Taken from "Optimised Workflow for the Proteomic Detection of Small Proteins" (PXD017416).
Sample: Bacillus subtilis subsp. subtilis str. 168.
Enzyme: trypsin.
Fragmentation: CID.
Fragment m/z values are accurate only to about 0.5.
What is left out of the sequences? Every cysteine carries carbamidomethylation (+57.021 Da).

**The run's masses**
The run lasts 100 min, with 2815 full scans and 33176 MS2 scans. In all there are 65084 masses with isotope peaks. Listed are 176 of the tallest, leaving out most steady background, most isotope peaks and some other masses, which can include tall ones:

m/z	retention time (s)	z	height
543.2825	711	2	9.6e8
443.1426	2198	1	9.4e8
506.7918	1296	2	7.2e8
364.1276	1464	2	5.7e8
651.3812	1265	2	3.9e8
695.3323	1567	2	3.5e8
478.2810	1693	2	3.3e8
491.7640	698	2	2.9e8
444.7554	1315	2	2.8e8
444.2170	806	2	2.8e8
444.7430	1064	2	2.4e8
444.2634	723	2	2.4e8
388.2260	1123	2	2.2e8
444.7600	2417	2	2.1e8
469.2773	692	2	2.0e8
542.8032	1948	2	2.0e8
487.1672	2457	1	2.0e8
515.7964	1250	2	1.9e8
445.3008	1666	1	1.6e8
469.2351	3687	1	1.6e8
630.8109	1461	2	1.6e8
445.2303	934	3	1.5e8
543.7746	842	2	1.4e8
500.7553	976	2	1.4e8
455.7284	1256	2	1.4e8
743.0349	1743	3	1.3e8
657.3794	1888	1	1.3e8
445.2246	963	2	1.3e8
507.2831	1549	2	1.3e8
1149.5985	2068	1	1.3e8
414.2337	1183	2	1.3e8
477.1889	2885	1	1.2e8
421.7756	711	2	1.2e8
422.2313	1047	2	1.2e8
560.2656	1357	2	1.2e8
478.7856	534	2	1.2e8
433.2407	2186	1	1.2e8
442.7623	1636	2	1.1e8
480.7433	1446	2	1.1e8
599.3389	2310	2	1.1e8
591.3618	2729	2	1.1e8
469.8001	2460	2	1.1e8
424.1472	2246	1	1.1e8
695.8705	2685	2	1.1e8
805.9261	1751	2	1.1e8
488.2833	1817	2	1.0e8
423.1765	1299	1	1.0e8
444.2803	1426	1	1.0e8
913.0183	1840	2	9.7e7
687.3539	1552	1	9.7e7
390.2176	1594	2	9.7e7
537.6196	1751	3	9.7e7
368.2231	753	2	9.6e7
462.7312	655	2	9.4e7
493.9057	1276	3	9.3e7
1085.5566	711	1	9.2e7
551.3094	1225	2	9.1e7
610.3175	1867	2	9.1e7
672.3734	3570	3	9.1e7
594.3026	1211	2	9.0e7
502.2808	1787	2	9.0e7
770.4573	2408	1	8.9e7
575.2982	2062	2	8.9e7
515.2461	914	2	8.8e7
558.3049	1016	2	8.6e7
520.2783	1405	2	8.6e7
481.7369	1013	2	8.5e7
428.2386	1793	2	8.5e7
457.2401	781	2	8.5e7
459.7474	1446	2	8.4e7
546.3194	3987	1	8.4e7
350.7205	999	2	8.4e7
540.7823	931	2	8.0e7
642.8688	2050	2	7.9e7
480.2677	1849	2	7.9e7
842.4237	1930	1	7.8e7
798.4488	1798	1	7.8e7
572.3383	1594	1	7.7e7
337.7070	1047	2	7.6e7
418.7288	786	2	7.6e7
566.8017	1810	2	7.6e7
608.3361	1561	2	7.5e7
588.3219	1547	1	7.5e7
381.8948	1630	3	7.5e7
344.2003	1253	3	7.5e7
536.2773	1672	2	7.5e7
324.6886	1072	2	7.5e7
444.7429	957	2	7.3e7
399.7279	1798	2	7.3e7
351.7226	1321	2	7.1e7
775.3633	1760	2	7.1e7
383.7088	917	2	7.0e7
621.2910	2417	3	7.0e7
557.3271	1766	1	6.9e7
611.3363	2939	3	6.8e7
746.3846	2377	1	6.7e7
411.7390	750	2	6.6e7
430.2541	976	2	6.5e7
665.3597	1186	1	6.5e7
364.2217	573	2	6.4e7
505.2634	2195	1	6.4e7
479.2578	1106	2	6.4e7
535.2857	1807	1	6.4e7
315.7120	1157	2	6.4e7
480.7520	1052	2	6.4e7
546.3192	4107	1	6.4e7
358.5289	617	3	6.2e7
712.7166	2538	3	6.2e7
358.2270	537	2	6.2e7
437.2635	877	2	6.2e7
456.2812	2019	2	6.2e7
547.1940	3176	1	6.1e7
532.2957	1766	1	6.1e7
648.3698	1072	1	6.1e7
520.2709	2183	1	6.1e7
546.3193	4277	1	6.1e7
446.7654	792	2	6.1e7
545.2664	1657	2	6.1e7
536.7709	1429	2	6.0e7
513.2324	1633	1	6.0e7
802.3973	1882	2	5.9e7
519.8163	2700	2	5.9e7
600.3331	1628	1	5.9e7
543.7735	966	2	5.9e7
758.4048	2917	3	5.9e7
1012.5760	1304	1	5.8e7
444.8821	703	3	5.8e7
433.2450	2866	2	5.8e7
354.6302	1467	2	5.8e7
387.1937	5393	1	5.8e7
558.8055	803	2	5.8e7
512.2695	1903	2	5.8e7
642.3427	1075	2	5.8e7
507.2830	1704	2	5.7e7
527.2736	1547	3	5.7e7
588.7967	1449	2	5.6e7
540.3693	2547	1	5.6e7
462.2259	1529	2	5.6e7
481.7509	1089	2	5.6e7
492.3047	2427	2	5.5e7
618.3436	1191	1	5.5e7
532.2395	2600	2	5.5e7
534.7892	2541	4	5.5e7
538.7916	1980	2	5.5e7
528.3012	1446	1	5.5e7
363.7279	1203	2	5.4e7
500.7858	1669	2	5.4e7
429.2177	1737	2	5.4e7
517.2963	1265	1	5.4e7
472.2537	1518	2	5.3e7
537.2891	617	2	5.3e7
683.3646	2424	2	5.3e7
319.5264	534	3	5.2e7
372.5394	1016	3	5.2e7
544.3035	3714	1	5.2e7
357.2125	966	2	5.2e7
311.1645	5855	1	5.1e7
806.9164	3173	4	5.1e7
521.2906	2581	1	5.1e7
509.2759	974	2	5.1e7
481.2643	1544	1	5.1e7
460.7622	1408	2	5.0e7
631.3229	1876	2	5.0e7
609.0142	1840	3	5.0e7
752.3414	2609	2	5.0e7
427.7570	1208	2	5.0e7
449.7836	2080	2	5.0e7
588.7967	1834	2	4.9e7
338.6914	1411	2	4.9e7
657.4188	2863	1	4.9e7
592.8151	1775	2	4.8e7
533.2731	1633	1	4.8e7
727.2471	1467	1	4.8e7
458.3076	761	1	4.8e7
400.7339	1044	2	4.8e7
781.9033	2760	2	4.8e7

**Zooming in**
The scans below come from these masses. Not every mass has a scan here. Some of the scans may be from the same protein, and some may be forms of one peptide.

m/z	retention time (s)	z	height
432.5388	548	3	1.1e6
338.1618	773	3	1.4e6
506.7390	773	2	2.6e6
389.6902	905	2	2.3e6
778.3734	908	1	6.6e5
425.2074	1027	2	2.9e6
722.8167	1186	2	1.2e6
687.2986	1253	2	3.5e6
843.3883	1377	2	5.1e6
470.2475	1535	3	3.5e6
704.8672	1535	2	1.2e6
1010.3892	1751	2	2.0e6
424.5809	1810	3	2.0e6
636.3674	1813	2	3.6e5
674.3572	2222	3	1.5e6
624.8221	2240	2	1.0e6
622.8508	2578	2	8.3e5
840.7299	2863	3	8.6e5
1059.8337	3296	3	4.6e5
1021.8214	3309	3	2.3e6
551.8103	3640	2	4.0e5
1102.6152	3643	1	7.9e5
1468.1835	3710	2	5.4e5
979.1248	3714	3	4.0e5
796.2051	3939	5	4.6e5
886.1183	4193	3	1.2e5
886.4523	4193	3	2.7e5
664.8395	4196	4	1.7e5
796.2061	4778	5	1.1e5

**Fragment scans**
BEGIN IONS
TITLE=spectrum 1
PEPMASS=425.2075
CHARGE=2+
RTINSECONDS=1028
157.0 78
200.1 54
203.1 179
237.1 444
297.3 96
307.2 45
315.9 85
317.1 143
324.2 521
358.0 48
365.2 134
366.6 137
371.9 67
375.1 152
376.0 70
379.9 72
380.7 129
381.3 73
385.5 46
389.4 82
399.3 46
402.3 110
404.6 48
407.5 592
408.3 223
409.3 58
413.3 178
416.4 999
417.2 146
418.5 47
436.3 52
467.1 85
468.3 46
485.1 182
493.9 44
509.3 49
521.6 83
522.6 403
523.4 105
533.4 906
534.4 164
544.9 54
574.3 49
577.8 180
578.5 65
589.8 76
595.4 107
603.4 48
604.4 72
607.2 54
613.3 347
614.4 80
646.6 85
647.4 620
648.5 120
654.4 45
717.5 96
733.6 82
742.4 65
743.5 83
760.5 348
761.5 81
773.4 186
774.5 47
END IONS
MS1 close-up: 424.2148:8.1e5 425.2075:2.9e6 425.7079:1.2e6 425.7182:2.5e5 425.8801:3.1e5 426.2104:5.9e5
ID: SDNPAKFA, high
Protein: Pyridoxal 5'-phosphate synthase subunit PdxS (pdxS, P37527)
Explained peaks: 237.1 y2; 365.2 y3; 436.3 y4; 533.4 y5; 647.4 y6; 324.2 y6^2; 203.1 b2; 317.1 b3; 485.1 b5; 613.3 b6; 760.5 b7; 380.7 b7^2; 467.1 b5-18; 742.4 b7-18; 416.4 precursor-18^2; 534.4 y5 iso1; 614.4 b6 iso1; 648.5 y6 iso1; 761.5 b7 iso1

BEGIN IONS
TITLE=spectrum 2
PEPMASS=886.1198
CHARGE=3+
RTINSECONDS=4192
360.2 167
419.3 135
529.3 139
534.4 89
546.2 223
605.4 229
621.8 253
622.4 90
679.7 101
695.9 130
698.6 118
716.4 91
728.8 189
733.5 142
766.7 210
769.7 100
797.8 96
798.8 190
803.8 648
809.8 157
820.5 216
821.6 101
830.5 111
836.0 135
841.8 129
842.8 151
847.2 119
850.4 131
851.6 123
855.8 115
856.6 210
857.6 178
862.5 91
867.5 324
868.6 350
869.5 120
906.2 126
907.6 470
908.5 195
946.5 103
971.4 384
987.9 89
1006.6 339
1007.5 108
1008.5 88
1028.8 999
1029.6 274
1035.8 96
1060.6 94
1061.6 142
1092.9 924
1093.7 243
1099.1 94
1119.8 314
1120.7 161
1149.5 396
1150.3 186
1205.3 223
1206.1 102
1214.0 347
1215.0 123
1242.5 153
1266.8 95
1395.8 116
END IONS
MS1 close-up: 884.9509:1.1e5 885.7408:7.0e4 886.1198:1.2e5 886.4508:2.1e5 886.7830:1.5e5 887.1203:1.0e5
ID: MVEIKDMVDTVEFLVSSKADMIR, high
Protein: Enoyl-[acyl-carrier-protein] reductase [NADPH] FabL (fabL, P71079)
Explained peaks: 419.3 y3; 534.4 y4; 605.4 y5; 733.5 y6; 820.5 y7; 907.6 y8; 1006.6 y9; 1266.8 y11; 1395.8 y12; 698.6 y12^2; 798.8 y14^2; 971.4 y17^2; 1028.8 y18^2; 1092.9 y19^2; 1149.5 y20^2; 1214.0 y21^2; 809.8 y21^3; 842.8 y22^3; 360.2 b3; 716.4 b6; 946.5 b8; 1061.6 b9; 695.9 b12^2; 769.7 b13^2; 622.4 b11-18^2; 1119.8 b20^2 or y10; 821.6 y7 iso1; 908.5 y8 iso1; 1007.5 y9 iso1

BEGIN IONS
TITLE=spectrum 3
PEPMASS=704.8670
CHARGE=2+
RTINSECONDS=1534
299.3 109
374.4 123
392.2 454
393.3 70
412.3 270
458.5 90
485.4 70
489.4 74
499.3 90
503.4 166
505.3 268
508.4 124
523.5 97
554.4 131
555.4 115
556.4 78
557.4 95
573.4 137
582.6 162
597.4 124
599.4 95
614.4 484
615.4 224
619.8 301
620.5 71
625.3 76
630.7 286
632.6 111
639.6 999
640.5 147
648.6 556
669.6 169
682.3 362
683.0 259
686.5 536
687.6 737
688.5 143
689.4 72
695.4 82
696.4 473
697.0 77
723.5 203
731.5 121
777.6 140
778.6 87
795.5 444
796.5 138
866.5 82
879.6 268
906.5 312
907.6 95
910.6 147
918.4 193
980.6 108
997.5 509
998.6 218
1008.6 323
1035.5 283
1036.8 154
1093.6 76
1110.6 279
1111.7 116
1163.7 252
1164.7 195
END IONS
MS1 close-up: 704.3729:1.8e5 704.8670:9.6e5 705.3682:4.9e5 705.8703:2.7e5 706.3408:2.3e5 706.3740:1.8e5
ID: IGKISDYEEKNL, high
Protein: Putative sugar phosphate isomerase YwlF (ywlF, P39156)
Explained peaks: 374.4 y3; 503.4 y4; 795.5 y6; 910.6 y7; 997.5 y8; 1110.6 y9; 619.8 y10^2; 648.6 y11^2; 299.3 b3; 412.3 b4; 614.4 b6; 906.5 b8; 1035.5 b9; 1163.7 b10; 485.4 y4-18; 1093.6 y9-17; 597.4 b6-17; 499.3 y8^2 or b5; 639.6 b11^2 or y11-18^2; 696.4 precursor-18^2; 615.4 b6 iso1; 796.5 y6 iso1; 907.6 b8 iso1; 998.6 y8 iso1; 1111.7 y9 iso1; 1164.7 b10 iso1

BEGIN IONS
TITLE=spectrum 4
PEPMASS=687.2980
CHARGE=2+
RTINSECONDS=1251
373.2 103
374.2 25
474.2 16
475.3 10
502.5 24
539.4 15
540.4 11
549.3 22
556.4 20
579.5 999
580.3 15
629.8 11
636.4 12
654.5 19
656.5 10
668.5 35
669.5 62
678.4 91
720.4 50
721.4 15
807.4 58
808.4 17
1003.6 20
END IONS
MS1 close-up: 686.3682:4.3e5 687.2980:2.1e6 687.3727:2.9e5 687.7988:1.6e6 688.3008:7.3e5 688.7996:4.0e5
ID: DTPGPVSPCGACR, fairly high
Protein: Cytidine deaminase (cdd, P19079)
Explained peaks: 720.4 y6; 807.4 y7; 1003.6 y9; 502.5 y9^2; 579.5 y11^2; 549.3 b6-18; 678.4 precursor-18^2; 721.4 y6 iso1; 808.4 y7 iso1

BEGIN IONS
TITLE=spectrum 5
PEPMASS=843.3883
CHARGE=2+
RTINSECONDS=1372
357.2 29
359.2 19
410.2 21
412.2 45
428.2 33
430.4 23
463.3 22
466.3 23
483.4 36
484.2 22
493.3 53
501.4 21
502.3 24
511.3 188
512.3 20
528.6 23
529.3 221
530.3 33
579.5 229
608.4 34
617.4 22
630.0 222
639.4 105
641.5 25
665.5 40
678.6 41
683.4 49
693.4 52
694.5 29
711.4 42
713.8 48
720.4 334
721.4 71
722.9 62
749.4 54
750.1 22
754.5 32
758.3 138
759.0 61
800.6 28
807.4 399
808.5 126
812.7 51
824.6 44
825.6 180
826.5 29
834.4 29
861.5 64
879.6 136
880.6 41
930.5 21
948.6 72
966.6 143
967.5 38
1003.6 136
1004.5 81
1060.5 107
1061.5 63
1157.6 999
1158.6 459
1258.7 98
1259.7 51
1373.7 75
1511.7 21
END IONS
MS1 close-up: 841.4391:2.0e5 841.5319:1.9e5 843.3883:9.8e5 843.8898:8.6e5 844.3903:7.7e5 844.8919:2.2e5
Relative to scan 4, the neutral mass is about 312.18 Da heavier. The peaks in common include that scan's y6, y7, y9, y9^2 and y11^2.
ID: AVAADTPGPVSPCGACR, high
Protein: Cytidine deaminase (cdd, P19079)
Explained peaks: 463.3 y4; 720.4 y6; 807.4 y7; 1003.6 y9; 502.3 y9^2; 1060.5 y10; 1157.6 y11; 579.5 y11^2; 1258.7 y12; 630.0 y12^2; 1373.7 y13; 722.9 y14^2; 758.3 y15^2; 428.2 b5; 529.3 b6; 683.4 b8; 879.6 b10; 966.6 b11; 1511.7 b16; 410.2 b5-18; 511.3 b6-18; 608.4 b7-18; 665.5 b8-18; 861.5 b10-18; 948.6 b11-18; 501.4 a6; 834.4 precursor-18^2; 530.3 b6 iso1; 721.4 y6 iso1; 808.5 y7 iso1; 880.6 b10 iso1; 967.5 b11 iso1; 1004.5 y9 iso1; 1061.5 y10 iso1; 1158.6 y11 iso1; 1259.7 y12 iso1

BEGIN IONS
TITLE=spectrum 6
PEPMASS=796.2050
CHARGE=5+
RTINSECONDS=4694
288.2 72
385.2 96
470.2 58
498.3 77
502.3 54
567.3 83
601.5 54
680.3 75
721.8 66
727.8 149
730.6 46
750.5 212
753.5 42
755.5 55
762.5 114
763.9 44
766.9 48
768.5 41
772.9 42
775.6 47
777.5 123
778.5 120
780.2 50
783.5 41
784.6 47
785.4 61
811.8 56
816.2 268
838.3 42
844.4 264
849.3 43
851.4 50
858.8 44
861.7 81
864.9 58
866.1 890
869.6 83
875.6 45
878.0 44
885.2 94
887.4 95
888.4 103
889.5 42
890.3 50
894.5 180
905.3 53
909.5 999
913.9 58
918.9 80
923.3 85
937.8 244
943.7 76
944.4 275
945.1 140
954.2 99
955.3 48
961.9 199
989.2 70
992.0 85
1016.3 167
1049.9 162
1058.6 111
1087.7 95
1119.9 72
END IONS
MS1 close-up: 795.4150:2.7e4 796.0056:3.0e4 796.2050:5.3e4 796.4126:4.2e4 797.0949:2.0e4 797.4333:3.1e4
ID: DQSGVISGSIDGNAEMLGGRAASDYALTENIPVPPKFAK via the M+1 peak, medium; or DQSGVISGSIDGN[Deamidated]AEMLGGRAASDYALTENIPVPPKFAK, very low; or EHHKTYHSANIKTATGSLLIEGPVSPEDLAGYEFHK, very low
Protein: Prophage tail endopeptidase domain-containing protein (B4122_2001, A0AAP1E9K0), if the peptide is right
Explained peaks under the best match: 844.4 y15^2; 954.2 y27^3; 944.4 b10; 1087.7 b23^2; 470.2 b5-17

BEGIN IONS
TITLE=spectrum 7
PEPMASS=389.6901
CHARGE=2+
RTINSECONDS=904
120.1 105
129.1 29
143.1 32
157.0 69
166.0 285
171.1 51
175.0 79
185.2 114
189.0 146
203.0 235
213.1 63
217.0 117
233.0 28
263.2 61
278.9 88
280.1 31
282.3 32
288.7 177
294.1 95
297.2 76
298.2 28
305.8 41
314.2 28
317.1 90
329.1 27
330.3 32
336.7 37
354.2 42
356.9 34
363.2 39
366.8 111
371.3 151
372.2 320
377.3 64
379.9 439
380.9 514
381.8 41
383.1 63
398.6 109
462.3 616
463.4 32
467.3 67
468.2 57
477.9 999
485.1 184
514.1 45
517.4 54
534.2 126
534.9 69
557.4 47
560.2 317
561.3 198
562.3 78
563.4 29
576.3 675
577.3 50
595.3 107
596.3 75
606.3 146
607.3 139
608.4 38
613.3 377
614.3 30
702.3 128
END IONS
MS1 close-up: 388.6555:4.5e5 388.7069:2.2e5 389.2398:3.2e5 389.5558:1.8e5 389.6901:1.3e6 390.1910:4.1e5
Relative to scan 1, this peptide measures about 71.03 Da lighter. Recurring here: that scan's b2, b3, b5 and b6. Shifted by that mass, divided by the ion's charge: that scan's y2 to 166.0 (y1 here), y3 to 294.1 (y2 here), y5 to 462.3 (y4 here), y6 to 576.3 (y5 here), y6^2 to 288.7 (y5^2 here).
ID: SDNPAKF, fairly high
Protein: Pyridoxal 5'-phosphate synthase subunit PdxS (pdxS, P37527)
Explained peaks: 166.0 y1; 294.1 y2; 462.3 y4; 576.3 y5; 288.7 y5^2; 203.0 b2; 317.1 b3; 485.1 b5; 613.3 b6; 185.2 b2-18; 595.3 b6-18; 175.0 a2; 380.9 precursor-18^2; 120.1 imm. F; 463.4 y4 iso1; 577.3 y5 iso1; 614.3 b6 iso1

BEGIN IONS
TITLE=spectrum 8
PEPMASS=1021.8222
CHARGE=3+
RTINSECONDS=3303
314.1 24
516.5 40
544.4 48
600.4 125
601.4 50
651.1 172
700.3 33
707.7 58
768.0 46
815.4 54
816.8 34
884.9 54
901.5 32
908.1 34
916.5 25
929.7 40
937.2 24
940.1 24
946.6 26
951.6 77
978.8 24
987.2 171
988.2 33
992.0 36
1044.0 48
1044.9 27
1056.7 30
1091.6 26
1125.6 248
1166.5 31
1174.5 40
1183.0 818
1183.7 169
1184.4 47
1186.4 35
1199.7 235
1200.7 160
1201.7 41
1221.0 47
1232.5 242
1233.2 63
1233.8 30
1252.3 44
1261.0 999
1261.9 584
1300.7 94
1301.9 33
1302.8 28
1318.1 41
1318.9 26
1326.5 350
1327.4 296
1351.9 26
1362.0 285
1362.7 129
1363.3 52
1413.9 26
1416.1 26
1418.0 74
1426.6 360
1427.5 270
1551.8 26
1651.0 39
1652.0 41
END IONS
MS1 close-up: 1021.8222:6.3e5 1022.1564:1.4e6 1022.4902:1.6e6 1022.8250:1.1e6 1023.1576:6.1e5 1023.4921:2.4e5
ID: VLEAMGVDYIDESEVLTPADEEFHLNK, high
Protein: Pyridoxal 5'-phosphate synthase subunit PdxS (pdxS, P37527)
Explained peaks: 916.5 y7; 1199.7 y10; 600.4 y10^2; 1300.7 y11; 651.1 y11^2; 1413.9 y12; 929.7 y16^2; 987.2 y17^2; 1183.0 y20^2; 1232.5 y21^2; 1261.0 y22^2; 1326.5 y23^2; 1362.0 y24^2; 1426.6 y25^2; 544.4 b5; 700.3 b7; 815.4 b8; 1091.6 b10; 1551.8 b14; 1651.0 b15; 1200.7 y10 iso1; 1652.0 b15 iso1

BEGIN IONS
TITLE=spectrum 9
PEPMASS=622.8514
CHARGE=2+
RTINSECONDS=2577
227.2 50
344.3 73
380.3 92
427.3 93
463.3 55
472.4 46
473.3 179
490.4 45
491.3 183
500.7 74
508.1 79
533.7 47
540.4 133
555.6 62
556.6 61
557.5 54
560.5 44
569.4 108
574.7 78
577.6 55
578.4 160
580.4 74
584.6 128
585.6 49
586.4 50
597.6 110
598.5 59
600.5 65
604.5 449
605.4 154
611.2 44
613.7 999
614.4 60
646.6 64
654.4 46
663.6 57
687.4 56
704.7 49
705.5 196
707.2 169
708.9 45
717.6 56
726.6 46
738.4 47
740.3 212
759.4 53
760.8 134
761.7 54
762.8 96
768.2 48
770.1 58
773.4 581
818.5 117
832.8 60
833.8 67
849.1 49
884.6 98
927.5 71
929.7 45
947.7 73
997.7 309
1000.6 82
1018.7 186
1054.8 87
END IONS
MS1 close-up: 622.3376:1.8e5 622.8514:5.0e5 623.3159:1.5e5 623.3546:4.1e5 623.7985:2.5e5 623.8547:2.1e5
ID: LIAELSKELGTA, fairly high
Protein: Pyridoxal 5'-phosphate synthase subunit PdxS (pdxS, P37527)
Explained peaks: 490.4 y5; 705.5 y7; 818.5 y8; 947.7 y9; 1018.7 y10; 227.2 b2; 427.3 b4; 540.4 b5; 884.6 b8; 997.7 b9; 1054.8 b10; 578.4 b11^2; 472.4 y5-18; 473.3 y5-17; 600.5 y6-18; 687.4 y7-18; 1000.6 y10-18; 613.7 precursor-18^2

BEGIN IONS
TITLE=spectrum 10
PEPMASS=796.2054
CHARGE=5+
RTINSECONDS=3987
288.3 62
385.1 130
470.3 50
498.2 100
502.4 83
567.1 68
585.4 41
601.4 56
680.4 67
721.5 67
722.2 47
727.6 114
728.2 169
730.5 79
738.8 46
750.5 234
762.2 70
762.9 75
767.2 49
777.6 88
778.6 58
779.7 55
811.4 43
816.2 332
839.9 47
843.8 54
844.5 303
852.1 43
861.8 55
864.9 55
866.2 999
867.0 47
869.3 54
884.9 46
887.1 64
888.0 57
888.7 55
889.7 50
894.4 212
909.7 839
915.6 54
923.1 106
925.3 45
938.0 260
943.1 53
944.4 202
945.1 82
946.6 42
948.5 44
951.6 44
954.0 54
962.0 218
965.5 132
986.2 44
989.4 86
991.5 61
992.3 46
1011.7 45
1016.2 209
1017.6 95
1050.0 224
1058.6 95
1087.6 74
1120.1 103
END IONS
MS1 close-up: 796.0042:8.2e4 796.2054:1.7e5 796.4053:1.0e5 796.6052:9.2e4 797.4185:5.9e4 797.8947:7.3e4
ID: DQSGVISGSIDGNAEMLGGRAASDYALTENIPVPPKFAK via the M+1 peak, low; or NGNAPYAKDGTQINLHHLIQEEPGPMLEIPNSLHTK, very low; or DQSGVISGSIDGN[Deamidated]AEMLGGRAASDYALTENIPVPPKFAK, very low
Protein: Prophage tail endopeptidase domain-containing protein (B4122_2001, A0AAP1E9K0), if the peptide is right
Explained peaks under the best match: 727.6 y13^2; 844.5 y15^2; 944.4 b10; 1087.6 b23^2; 470.3 b5-17

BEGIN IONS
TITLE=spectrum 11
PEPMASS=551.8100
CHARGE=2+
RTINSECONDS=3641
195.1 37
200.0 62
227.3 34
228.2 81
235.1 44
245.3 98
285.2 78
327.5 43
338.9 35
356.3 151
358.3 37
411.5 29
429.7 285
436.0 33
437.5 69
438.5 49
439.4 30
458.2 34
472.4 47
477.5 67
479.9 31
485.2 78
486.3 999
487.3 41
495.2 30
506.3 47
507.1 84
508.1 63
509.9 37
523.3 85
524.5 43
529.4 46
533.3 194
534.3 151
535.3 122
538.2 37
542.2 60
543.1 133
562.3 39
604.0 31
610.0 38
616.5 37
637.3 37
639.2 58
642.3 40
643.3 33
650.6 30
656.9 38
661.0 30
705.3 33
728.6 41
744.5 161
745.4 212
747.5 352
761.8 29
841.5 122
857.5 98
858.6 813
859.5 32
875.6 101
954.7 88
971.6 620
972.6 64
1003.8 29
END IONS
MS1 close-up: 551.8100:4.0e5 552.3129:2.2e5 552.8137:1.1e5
ID: NLGAPYELLL, high
Protein: Pyridoxal 5'-phosphate synthase subunit PdxS (pdxS, P37527)
Explained peaks: 245.3 y2; 358.3 y3; 650.6 y5; 747.5 y6; 875.6 y8; 228.2 b2; 285.2 b3; 356.3 b4; 616.5 b6; 745.4 b7; 858.6 b8; 971.6 b9; 857.5 y8-18; 841.5 b8-17; 543.1 precursor-18^2; 859.5 b8 iso1; 972.6 b9 iso1

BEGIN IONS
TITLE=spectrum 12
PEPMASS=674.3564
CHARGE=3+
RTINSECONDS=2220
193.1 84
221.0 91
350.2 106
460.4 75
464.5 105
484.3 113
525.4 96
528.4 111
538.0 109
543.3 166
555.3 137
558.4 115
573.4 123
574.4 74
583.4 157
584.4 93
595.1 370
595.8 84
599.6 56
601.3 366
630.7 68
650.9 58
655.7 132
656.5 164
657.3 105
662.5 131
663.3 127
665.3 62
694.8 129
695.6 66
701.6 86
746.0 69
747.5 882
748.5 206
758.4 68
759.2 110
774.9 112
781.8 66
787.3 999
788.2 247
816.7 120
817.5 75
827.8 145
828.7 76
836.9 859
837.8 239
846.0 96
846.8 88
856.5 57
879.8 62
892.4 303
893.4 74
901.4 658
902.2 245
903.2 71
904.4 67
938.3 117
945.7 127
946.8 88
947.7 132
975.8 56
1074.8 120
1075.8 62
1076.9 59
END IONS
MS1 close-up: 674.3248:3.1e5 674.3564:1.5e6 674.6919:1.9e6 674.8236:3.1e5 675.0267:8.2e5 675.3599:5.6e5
ID: no peptide assigned

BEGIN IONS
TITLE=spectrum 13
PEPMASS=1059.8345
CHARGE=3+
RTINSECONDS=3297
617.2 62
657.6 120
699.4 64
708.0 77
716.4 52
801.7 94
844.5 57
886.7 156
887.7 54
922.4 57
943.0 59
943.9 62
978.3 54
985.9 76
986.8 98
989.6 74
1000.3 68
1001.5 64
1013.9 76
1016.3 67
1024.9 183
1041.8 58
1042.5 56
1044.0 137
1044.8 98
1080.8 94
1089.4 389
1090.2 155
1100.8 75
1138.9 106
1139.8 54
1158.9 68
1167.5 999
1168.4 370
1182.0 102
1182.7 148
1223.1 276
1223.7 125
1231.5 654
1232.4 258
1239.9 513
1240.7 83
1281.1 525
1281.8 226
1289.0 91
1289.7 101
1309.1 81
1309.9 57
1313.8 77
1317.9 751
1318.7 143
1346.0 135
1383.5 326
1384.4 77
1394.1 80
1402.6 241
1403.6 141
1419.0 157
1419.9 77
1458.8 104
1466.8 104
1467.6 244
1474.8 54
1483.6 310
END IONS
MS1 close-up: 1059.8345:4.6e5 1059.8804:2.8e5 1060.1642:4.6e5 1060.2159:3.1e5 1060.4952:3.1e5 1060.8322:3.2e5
Compared with scan 8, the neutral mass is about 114.04 Da heavier. Shifted by that mass, divided by the ion's charge: that scan's y10 to 1313.8 (y11 here), y11^2 to 708.0 (y12^2 here), y16^2 to 986.8 (y17^2 here), y17^2 to 1044.0 (y18^2 here), y20^2 to 1239.9 (y21^2 here).
ID: VLEAMGVDYIDESEVLTPADEEFHLNKN, high
Protein: Pyridoxal 5'-phosphate synthase subunit PdxS (pdxS, P37527)
Explained peaks: 1313.8 y11; 708.0 y12^2; 986.8 y17^2; 1044.0 y18^2; 1100.8 y19^2; 1182.0 y20^2; 1239.9 y21^2; 1289.0 y22^2; 1317.9 y23^2; 1383.5 y24^2; 1419.0 y25^2; 1483.6 y26^2; 978.3 b9; 1138.9 b21^2; 1346.0 b24^2; 1402.6 b25^2

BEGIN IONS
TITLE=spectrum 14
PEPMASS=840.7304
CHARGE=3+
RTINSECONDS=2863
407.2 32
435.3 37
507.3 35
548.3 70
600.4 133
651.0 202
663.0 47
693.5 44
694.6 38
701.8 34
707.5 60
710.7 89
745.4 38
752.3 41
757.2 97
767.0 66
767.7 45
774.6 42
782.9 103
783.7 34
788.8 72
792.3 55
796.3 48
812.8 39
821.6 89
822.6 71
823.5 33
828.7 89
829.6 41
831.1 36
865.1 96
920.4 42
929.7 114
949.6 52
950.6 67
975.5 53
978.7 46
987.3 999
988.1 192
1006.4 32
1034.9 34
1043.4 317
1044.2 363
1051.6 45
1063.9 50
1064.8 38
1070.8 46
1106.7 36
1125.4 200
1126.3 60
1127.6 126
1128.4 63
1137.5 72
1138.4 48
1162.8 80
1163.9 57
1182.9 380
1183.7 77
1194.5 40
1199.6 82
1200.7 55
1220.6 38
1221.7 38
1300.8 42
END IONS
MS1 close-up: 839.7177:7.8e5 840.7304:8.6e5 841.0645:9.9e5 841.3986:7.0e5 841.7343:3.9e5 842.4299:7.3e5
Compared with scan 8, the neutral mass is about 543.28 Da lighter. Shared peaks include that scan's y10, y10^2, y11, y11^2, y16^2, y17^2 and y20^2. Shifted by that mass: scan 8's b10 to 548.3 (b5 here).
ID: GVDYIDESEVLTPADEEFHLNK, high
Protein: Pyridoxal 5'-phosphate synthase subunit PdxS (pdxS, P37527)
Explained peaks: 1199.6 y10; 600.4 y10^2; 1300.8 y11; 651.0 y11^2; 707.5 y12^2; 757.2 y13^2; 821.6 y14^2; 865.1 y15^2; 929.7 y16^2; 987.3 y17^2; 1043.4 y18^2; 1125.4 y19^2; 1182.9 y20^2; 435.3 b4; 548.3 b5; 792.3 b7; 1220.6 b11; 745.4 b14^2; 782.9 y20-18^3; 1200.7 y10 iso1

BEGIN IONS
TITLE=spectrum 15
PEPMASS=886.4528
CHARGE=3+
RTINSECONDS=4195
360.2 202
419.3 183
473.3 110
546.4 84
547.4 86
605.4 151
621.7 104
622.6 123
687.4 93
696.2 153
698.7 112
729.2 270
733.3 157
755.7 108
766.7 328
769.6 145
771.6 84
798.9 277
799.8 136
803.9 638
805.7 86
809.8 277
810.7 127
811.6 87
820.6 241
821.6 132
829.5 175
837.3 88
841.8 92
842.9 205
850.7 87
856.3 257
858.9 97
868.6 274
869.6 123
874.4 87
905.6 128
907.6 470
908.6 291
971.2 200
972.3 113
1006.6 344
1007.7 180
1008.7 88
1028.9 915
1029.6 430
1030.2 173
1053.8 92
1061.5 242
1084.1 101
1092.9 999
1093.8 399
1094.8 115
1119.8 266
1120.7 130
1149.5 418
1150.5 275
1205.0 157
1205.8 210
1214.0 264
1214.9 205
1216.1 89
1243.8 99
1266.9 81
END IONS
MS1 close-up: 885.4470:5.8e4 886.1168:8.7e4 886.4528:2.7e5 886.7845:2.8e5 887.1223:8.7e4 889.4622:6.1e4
ID: MVEIKDMVDTVEFLVSSKADMIR via the M+1 peak, high
Protein: Enoyl-[acyl-carrier-protein] reductase [NADPH] FabL (fabL, P71079)
Explained peaks: 419.3 y3; 605.4 y5; 820.6 y7; 907.6 y8; 1006.6 y9; 1266.9 y11; 698.7 y12^2; 798.9 y14^2; 856.3 y15^2; 905.6 y16^2; 971.2 y17^2; 1028.9 y18^2; 1092.9 y19^2; 1149.5 y20^2; 766.7 y20^3; 1214.0 y21^2; 360.2 b3; 473.3 b4; 1061.5 b9; 696.2 b12^2; 769.6 b13^2; 829.5 b7-18; 622.6 b11-18^2; 1119.8 b20^2 or y10; 821.6 y7 iso1; 908.6 y8 iso1; 1007.7 y9 iso1

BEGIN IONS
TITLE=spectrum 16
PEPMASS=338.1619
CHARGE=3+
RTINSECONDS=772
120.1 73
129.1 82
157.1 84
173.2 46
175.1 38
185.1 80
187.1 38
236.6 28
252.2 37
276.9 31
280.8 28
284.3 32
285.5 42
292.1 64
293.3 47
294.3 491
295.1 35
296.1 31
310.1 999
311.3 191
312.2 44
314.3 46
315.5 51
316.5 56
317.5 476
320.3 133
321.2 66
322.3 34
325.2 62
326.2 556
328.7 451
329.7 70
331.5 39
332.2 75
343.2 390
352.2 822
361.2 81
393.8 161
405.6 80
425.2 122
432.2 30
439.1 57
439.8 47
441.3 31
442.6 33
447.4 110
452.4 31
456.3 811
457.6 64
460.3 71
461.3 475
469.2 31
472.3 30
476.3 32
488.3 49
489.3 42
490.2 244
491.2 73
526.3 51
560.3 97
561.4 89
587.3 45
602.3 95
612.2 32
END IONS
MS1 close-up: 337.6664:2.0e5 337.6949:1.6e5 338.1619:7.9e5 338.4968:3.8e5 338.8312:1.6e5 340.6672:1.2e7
ID: TTHFTDYK, fairly high
Protein: Pyridoxal 5'-phosphate synthase subunit PdxS (pdxS, P37527)
Explained peaks: 310.1 y2; 425.2 y3; 526.3 y4; 405.6 y6^2; 456.3 y7^2; 352.2 b6^2; 129.1 y1-18; 447.4 y7-18^2; 185.1 b2-18; 343.2 b6-18^2; 175.1 a2; 120.1 imm. F

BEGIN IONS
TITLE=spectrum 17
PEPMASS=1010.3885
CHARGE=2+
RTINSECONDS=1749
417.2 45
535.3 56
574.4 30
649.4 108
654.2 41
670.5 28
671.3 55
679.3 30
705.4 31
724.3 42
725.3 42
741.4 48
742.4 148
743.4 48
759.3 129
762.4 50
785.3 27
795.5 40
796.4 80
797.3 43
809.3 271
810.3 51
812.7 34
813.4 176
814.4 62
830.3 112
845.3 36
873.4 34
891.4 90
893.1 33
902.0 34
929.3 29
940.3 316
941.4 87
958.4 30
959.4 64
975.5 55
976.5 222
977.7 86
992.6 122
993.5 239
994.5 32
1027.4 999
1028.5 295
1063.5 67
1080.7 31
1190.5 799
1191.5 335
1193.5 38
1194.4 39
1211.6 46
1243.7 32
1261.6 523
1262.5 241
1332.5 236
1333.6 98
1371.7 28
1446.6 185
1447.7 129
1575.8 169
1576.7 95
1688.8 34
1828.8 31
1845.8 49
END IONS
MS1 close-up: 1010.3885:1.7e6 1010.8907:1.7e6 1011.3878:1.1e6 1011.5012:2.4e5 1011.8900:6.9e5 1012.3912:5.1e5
ID: GCNIENAAYSMCNCAER, high
Protein: Cytidine deaminase (cdd, P19079)
Explained peaks: 535.3 y4; 649.4 y5; 809.3 y6; 940.3 y7; 1027.4 y8; 1190.5 y9; 1261.6 y10; 1332.5 y11; 1446.6 y12; 1575.8 y13; 1688.8 y14; 902.0 y15^2; 574.4 b5; 759.3 b7; 830.3 b8; 993.5 b9; 1211.6 b11; 1371.7 b12; 1845.8 b16; 670.5 b6-18; 671.3 b6-17; 741.4 b7-18; 742.4 b7-17; 813.4 b8-17; 975.5 b9-18; 976.5 b9-17; 1063.5 b10-17; 1193.5 b11-18; 1194.4 b11-17; 1828.8 b16-17; 417.2 a4; 743.4 b7-17 iso1; 810.3 y6 iso1; 814.4 b8-17 iso1; 941.4 y7 iso1; 977.7 b9-17 iso1; 994.5 b9 iso1; 1028.5 y8 iso1; 1191.5 y9 iso1; 1262.5 y10 iso1; 1333.6 y11 iso1; 1447.7 y12 iso1; 1576.7 y13 iso1

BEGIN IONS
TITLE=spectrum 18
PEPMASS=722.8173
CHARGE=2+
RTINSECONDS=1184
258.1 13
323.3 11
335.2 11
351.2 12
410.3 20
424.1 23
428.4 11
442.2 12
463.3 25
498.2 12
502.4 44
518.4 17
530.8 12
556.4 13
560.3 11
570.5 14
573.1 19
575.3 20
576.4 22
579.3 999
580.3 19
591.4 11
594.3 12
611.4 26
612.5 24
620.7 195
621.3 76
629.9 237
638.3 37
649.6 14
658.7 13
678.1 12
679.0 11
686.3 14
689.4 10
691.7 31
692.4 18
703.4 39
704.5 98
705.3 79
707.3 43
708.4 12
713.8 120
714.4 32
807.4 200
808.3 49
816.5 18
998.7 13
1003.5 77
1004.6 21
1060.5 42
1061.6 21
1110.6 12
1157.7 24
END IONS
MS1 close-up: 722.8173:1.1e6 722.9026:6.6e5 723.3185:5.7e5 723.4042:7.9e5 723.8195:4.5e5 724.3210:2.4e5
Relative to scan 4, this peptide measures about 71.04 Da heavier. The peaks in common include that scan's y7, y9, y9^2 and y11^2.
ID: ADTPGPVSPCGACR, high
Protein: Cytidine deaminase (cdd, P19079)
Explained peaks: 463.3 y4; 807.4 y7; 1003.5 y9; 502.4 y9^2; 1060.5 y10; 1157.7 y11; 579.3 y11^2; 629.9 y12^2; 638.3 b7; 703.4 y6-17; 620.7 y12-18^2; 424.1 b5-18; 707.3 b8-18; 713.8 precursor-18^2; 708.4 b8-18 iso1; 808.3 y7 iso1; 1004.6 y9 iso1; 1061.6 y10 iso1

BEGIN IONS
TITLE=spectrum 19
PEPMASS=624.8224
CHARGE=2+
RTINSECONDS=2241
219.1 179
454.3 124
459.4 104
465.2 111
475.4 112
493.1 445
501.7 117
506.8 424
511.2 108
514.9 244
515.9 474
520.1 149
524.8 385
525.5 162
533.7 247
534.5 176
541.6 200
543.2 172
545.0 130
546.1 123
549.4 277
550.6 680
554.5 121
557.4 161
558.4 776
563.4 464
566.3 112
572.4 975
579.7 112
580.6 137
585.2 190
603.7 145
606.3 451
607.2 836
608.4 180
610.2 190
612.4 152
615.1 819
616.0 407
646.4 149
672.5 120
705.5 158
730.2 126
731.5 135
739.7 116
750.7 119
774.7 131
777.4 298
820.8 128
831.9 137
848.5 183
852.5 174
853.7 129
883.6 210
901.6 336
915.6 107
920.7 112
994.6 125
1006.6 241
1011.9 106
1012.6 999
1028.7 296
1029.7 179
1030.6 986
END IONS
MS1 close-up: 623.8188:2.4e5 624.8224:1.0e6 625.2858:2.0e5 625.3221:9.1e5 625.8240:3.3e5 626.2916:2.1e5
ID: ELGTAMKGIEIS, high
Protein: Pyridoxal 5'-phosphate synthase subunit PdxS (pdxS, P37527)
Explained peaks: 219.1 y2; 646.4 y6; 777.4 y7; 848.5 y8; 475.4 y9^2; 1006.6 y10; 731.5 b7; 901.6 b9; 1030.6 b10; 515.9 b10^2; 572.4 b11^2; 454.3 b5-18; 883.6 b9-18; 1012.6 b10-18

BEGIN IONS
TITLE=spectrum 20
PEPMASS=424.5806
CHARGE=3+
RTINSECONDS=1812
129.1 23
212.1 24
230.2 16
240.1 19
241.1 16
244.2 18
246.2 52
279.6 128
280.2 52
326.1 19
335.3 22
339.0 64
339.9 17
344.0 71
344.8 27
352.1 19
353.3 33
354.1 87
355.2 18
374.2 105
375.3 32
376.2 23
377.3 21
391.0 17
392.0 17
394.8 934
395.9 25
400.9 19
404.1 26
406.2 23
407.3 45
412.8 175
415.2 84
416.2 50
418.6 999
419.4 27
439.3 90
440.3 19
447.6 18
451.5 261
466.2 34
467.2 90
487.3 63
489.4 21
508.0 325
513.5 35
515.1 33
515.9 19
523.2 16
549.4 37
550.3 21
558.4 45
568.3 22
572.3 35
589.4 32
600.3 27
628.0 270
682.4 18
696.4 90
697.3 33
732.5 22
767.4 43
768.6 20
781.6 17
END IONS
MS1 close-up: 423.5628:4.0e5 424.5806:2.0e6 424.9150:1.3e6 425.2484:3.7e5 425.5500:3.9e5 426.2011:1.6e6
ID: QELITEALKAR, high
Protein: Cytidine deaminase (cdd, P19079)
Explained peaks: 246.2 y2; 374.2 y3; 487.3 y4; 558.4 y5; 279.6 y5^2; 394.8 y7^2; 451.5 y8^2; 508.0 y9^2; 549.4 b10^2; 353.3 b3-18; 354.1 b3-17; 467.2 b4-17; 696.4 b6-18; 767.4 b7-18; 418.6 precursor-18^3; 355.2 b3-17 iso1; 375.3 y3 iso1; 697.3 b6-18 iso1; 768.6 b7-18 iso1

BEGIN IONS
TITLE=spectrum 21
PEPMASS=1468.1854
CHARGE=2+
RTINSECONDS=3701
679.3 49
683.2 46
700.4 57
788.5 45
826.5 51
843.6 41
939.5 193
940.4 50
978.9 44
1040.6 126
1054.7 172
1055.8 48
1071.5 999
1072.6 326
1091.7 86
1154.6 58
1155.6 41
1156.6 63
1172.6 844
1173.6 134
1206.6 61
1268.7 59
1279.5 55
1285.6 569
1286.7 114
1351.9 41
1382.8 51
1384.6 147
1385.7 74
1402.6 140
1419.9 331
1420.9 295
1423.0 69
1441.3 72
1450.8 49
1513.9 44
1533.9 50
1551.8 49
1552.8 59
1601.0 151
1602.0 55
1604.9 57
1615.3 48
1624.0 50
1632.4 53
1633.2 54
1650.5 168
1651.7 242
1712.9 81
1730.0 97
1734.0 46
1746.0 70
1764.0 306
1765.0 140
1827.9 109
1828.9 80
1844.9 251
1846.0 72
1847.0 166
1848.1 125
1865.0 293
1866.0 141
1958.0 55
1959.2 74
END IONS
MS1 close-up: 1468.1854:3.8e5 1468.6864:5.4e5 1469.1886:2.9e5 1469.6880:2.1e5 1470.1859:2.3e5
Against scan 8, this peptide measures about 128.09 Da lighter. Recurring here: scan 8's b7, b10 and b14. Shifted by that mass: scan 8's y7 to 788.5 (y6 here), y10 to 1071.5 (y9 here), y11 to 1172.6 (y10 here), y12 to 1285.6 (y11 here).
ID: VLEAMGVDYIDESEVLTPADEEFHLN, fairly high
Protein: Pyridoxal 5'-phosphate synthase subunit PdxS (pdxS, P37527)
Explained peaks: 788.5 y6; 1071.5 y9; 1172.6 y10; 1285.6 y11; 1384.6 y12; 1513.9 y13; 1601.0 y14; 1730.0 y15; 1844.9 y16; 1958.0 y17; 700.4 b7; 1091.7 b10; 1206.6 b11; 1551.8 b14; 1764.0 b16; 1865.0 b17; 1154.6 y10-18; 1268.7 y11-17; 1712.9 y15-17; 1827.9 y16-17; 1533.9 b14-18; 1746.0 b16-18; 1847.0 b17-18; 1072.6 y9 iso1; 1173.6 y10 iso1; 1286.7 y11 iso1; 1385.7 y12 iso1; 1602.0 y14 iso1; 1765.0 b16 iso1; 1828.9 y16-17 iso1; 1846.0 y16 iso1; 1848.1 b17-18 iso1; 1866.0 b17 iso1; 1959.2 y17 iso1

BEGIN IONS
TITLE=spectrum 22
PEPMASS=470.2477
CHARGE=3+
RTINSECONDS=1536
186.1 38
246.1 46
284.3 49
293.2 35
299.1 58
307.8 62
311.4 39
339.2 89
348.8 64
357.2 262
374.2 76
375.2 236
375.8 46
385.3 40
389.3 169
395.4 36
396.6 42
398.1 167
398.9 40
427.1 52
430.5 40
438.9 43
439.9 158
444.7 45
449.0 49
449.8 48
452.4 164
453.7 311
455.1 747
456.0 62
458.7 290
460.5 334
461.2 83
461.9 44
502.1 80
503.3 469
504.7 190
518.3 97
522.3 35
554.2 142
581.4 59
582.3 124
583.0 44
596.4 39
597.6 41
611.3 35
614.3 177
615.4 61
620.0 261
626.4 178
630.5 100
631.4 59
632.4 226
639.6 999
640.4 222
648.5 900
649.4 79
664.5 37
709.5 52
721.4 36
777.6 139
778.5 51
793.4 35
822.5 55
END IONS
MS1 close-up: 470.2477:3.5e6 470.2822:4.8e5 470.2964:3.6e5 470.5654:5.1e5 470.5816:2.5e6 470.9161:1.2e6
The same neutral mass as scan 3, in a different charge state and at about the same time. Recurring here: scan 3's b6, y3, y4, y10^2 and y11^2.
ID: IGKISDYEEKNL, high
Protein: Putative sugar phosphate isomerase YwlF (ywlF, P39156)
Explained peaks: 246.1 y2; 374.2 y3; 503.3 y4; 632.4 y5; 398.1 y6^2; 620.0 y10^2; 648.5 y11^2; 614.3 b6; 777.6 b7; 453.7 b8^2; 518.3 b9^2; 582.3 b10^2; 639.6 b11^2; 357.2 y3-17; 630.5 b11-18^2; 389.3 b7^2 or y6-18^2; 778.5 b7 iso1

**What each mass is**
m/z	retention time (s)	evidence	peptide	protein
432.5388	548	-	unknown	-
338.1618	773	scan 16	TTHFTDYK	pdxS
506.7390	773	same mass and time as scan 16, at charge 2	TTHFTDYK	pdxS
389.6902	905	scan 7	SDNPAKF	pdxS
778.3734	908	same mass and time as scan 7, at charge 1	SDNPAKF	pdxS
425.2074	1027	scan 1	SDNPAKFA	pdxS
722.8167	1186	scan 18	ADTPGPVSPCGACR	cdd
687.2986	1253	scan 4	DTPGPVSPCGACR	cdd
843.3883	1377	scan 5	AVAADTPGPVSPCGACR	cdd
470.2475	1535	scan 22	IGKISDYEEKNL	ywlF
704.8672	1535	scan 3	IGKISDYEEKNL	ywlF
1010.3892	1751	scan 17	GCNIENAAYSMCNCAER	cdd
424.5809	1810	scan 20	QELITEALKAR	cdd
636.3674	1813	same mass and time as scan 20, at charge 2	QELITEALKAR	cdd
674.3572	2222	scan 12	unknown	-
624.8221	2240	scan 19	ELGTAMKGIEIS	pdxS
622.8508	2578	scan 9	LIAELSKELGTA	pdxS
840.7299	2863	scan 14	GVDYIDESEVLTPADEEFHLNK	pdxS
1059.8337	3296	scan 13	VLEAMGVDYIDESEVLTPADEEFHLNKN	pdxS
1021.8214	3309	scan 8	VLEAMGVDYIDESEVLTPADEEFHLNK	pdxS
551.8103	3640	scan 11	NLGAPYELLL	pdxS
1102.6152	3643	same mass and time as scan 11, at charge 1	NLGAPYELLL	pdxS
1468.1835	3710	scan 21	VLEAMGVDYIDESEVLTPADEEFHLN	pdxS
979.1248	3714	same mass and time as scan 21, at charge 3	VLEAMGVDYIDESEVLTPADEEFHLN	pdxS
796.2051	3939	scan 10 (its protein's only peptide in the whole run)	DQSGVISGSIDGNAEMLGGRAASDYALTENIPVPPKFAK via the M+1 peak (uncertain)	Prophage tail endopeptidase domain-containing protein (A0AAP1E9K0), if the peptide is right (rests on one peptide)
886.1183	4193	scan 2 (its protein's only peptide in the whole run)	MVEIKDMVDTVEFLVSSKADMIR	fabL (rests on one peptide)
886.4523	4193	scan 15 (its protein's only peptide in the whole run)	MVEIKDMVDTVEFLVSSKADMIR via the M+1 peak	fabL (rests on one peptide)
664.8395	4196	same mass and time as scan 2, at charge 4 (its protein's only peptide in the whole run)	MVEIKDMVDTVEFLVSSKADMIR	fabL (rests on one peptide)
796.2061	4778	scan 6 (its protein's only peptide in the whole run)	DQSGVISGSIDGNAEMLGGRAASDYALTENIPVPPKFAK via the M+1 peak (uncertain)	Prophage tail endopeptidase domain-containing protein (A0AAP1E9K0), if the peptide is right (rests on one peptide)

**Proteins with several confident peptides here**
- Scans 1, 7, 8, 9, 11, 13, 14, 16, 19 and 21: 10 peptides of Pyridoxal 5'-phosphate synthase subunit PdxS (pdxS, P37527). These scans cover residues 92-119, 188-197, 241-248 and 255-281 of its 294 residues.
- Scans 4, 5, 17, 18 and 20: 5 peptides of Cytidine deaminase (cdd, P19079). These scans cover residues 4-14, 40-56 and 74-90 of its 136 residues.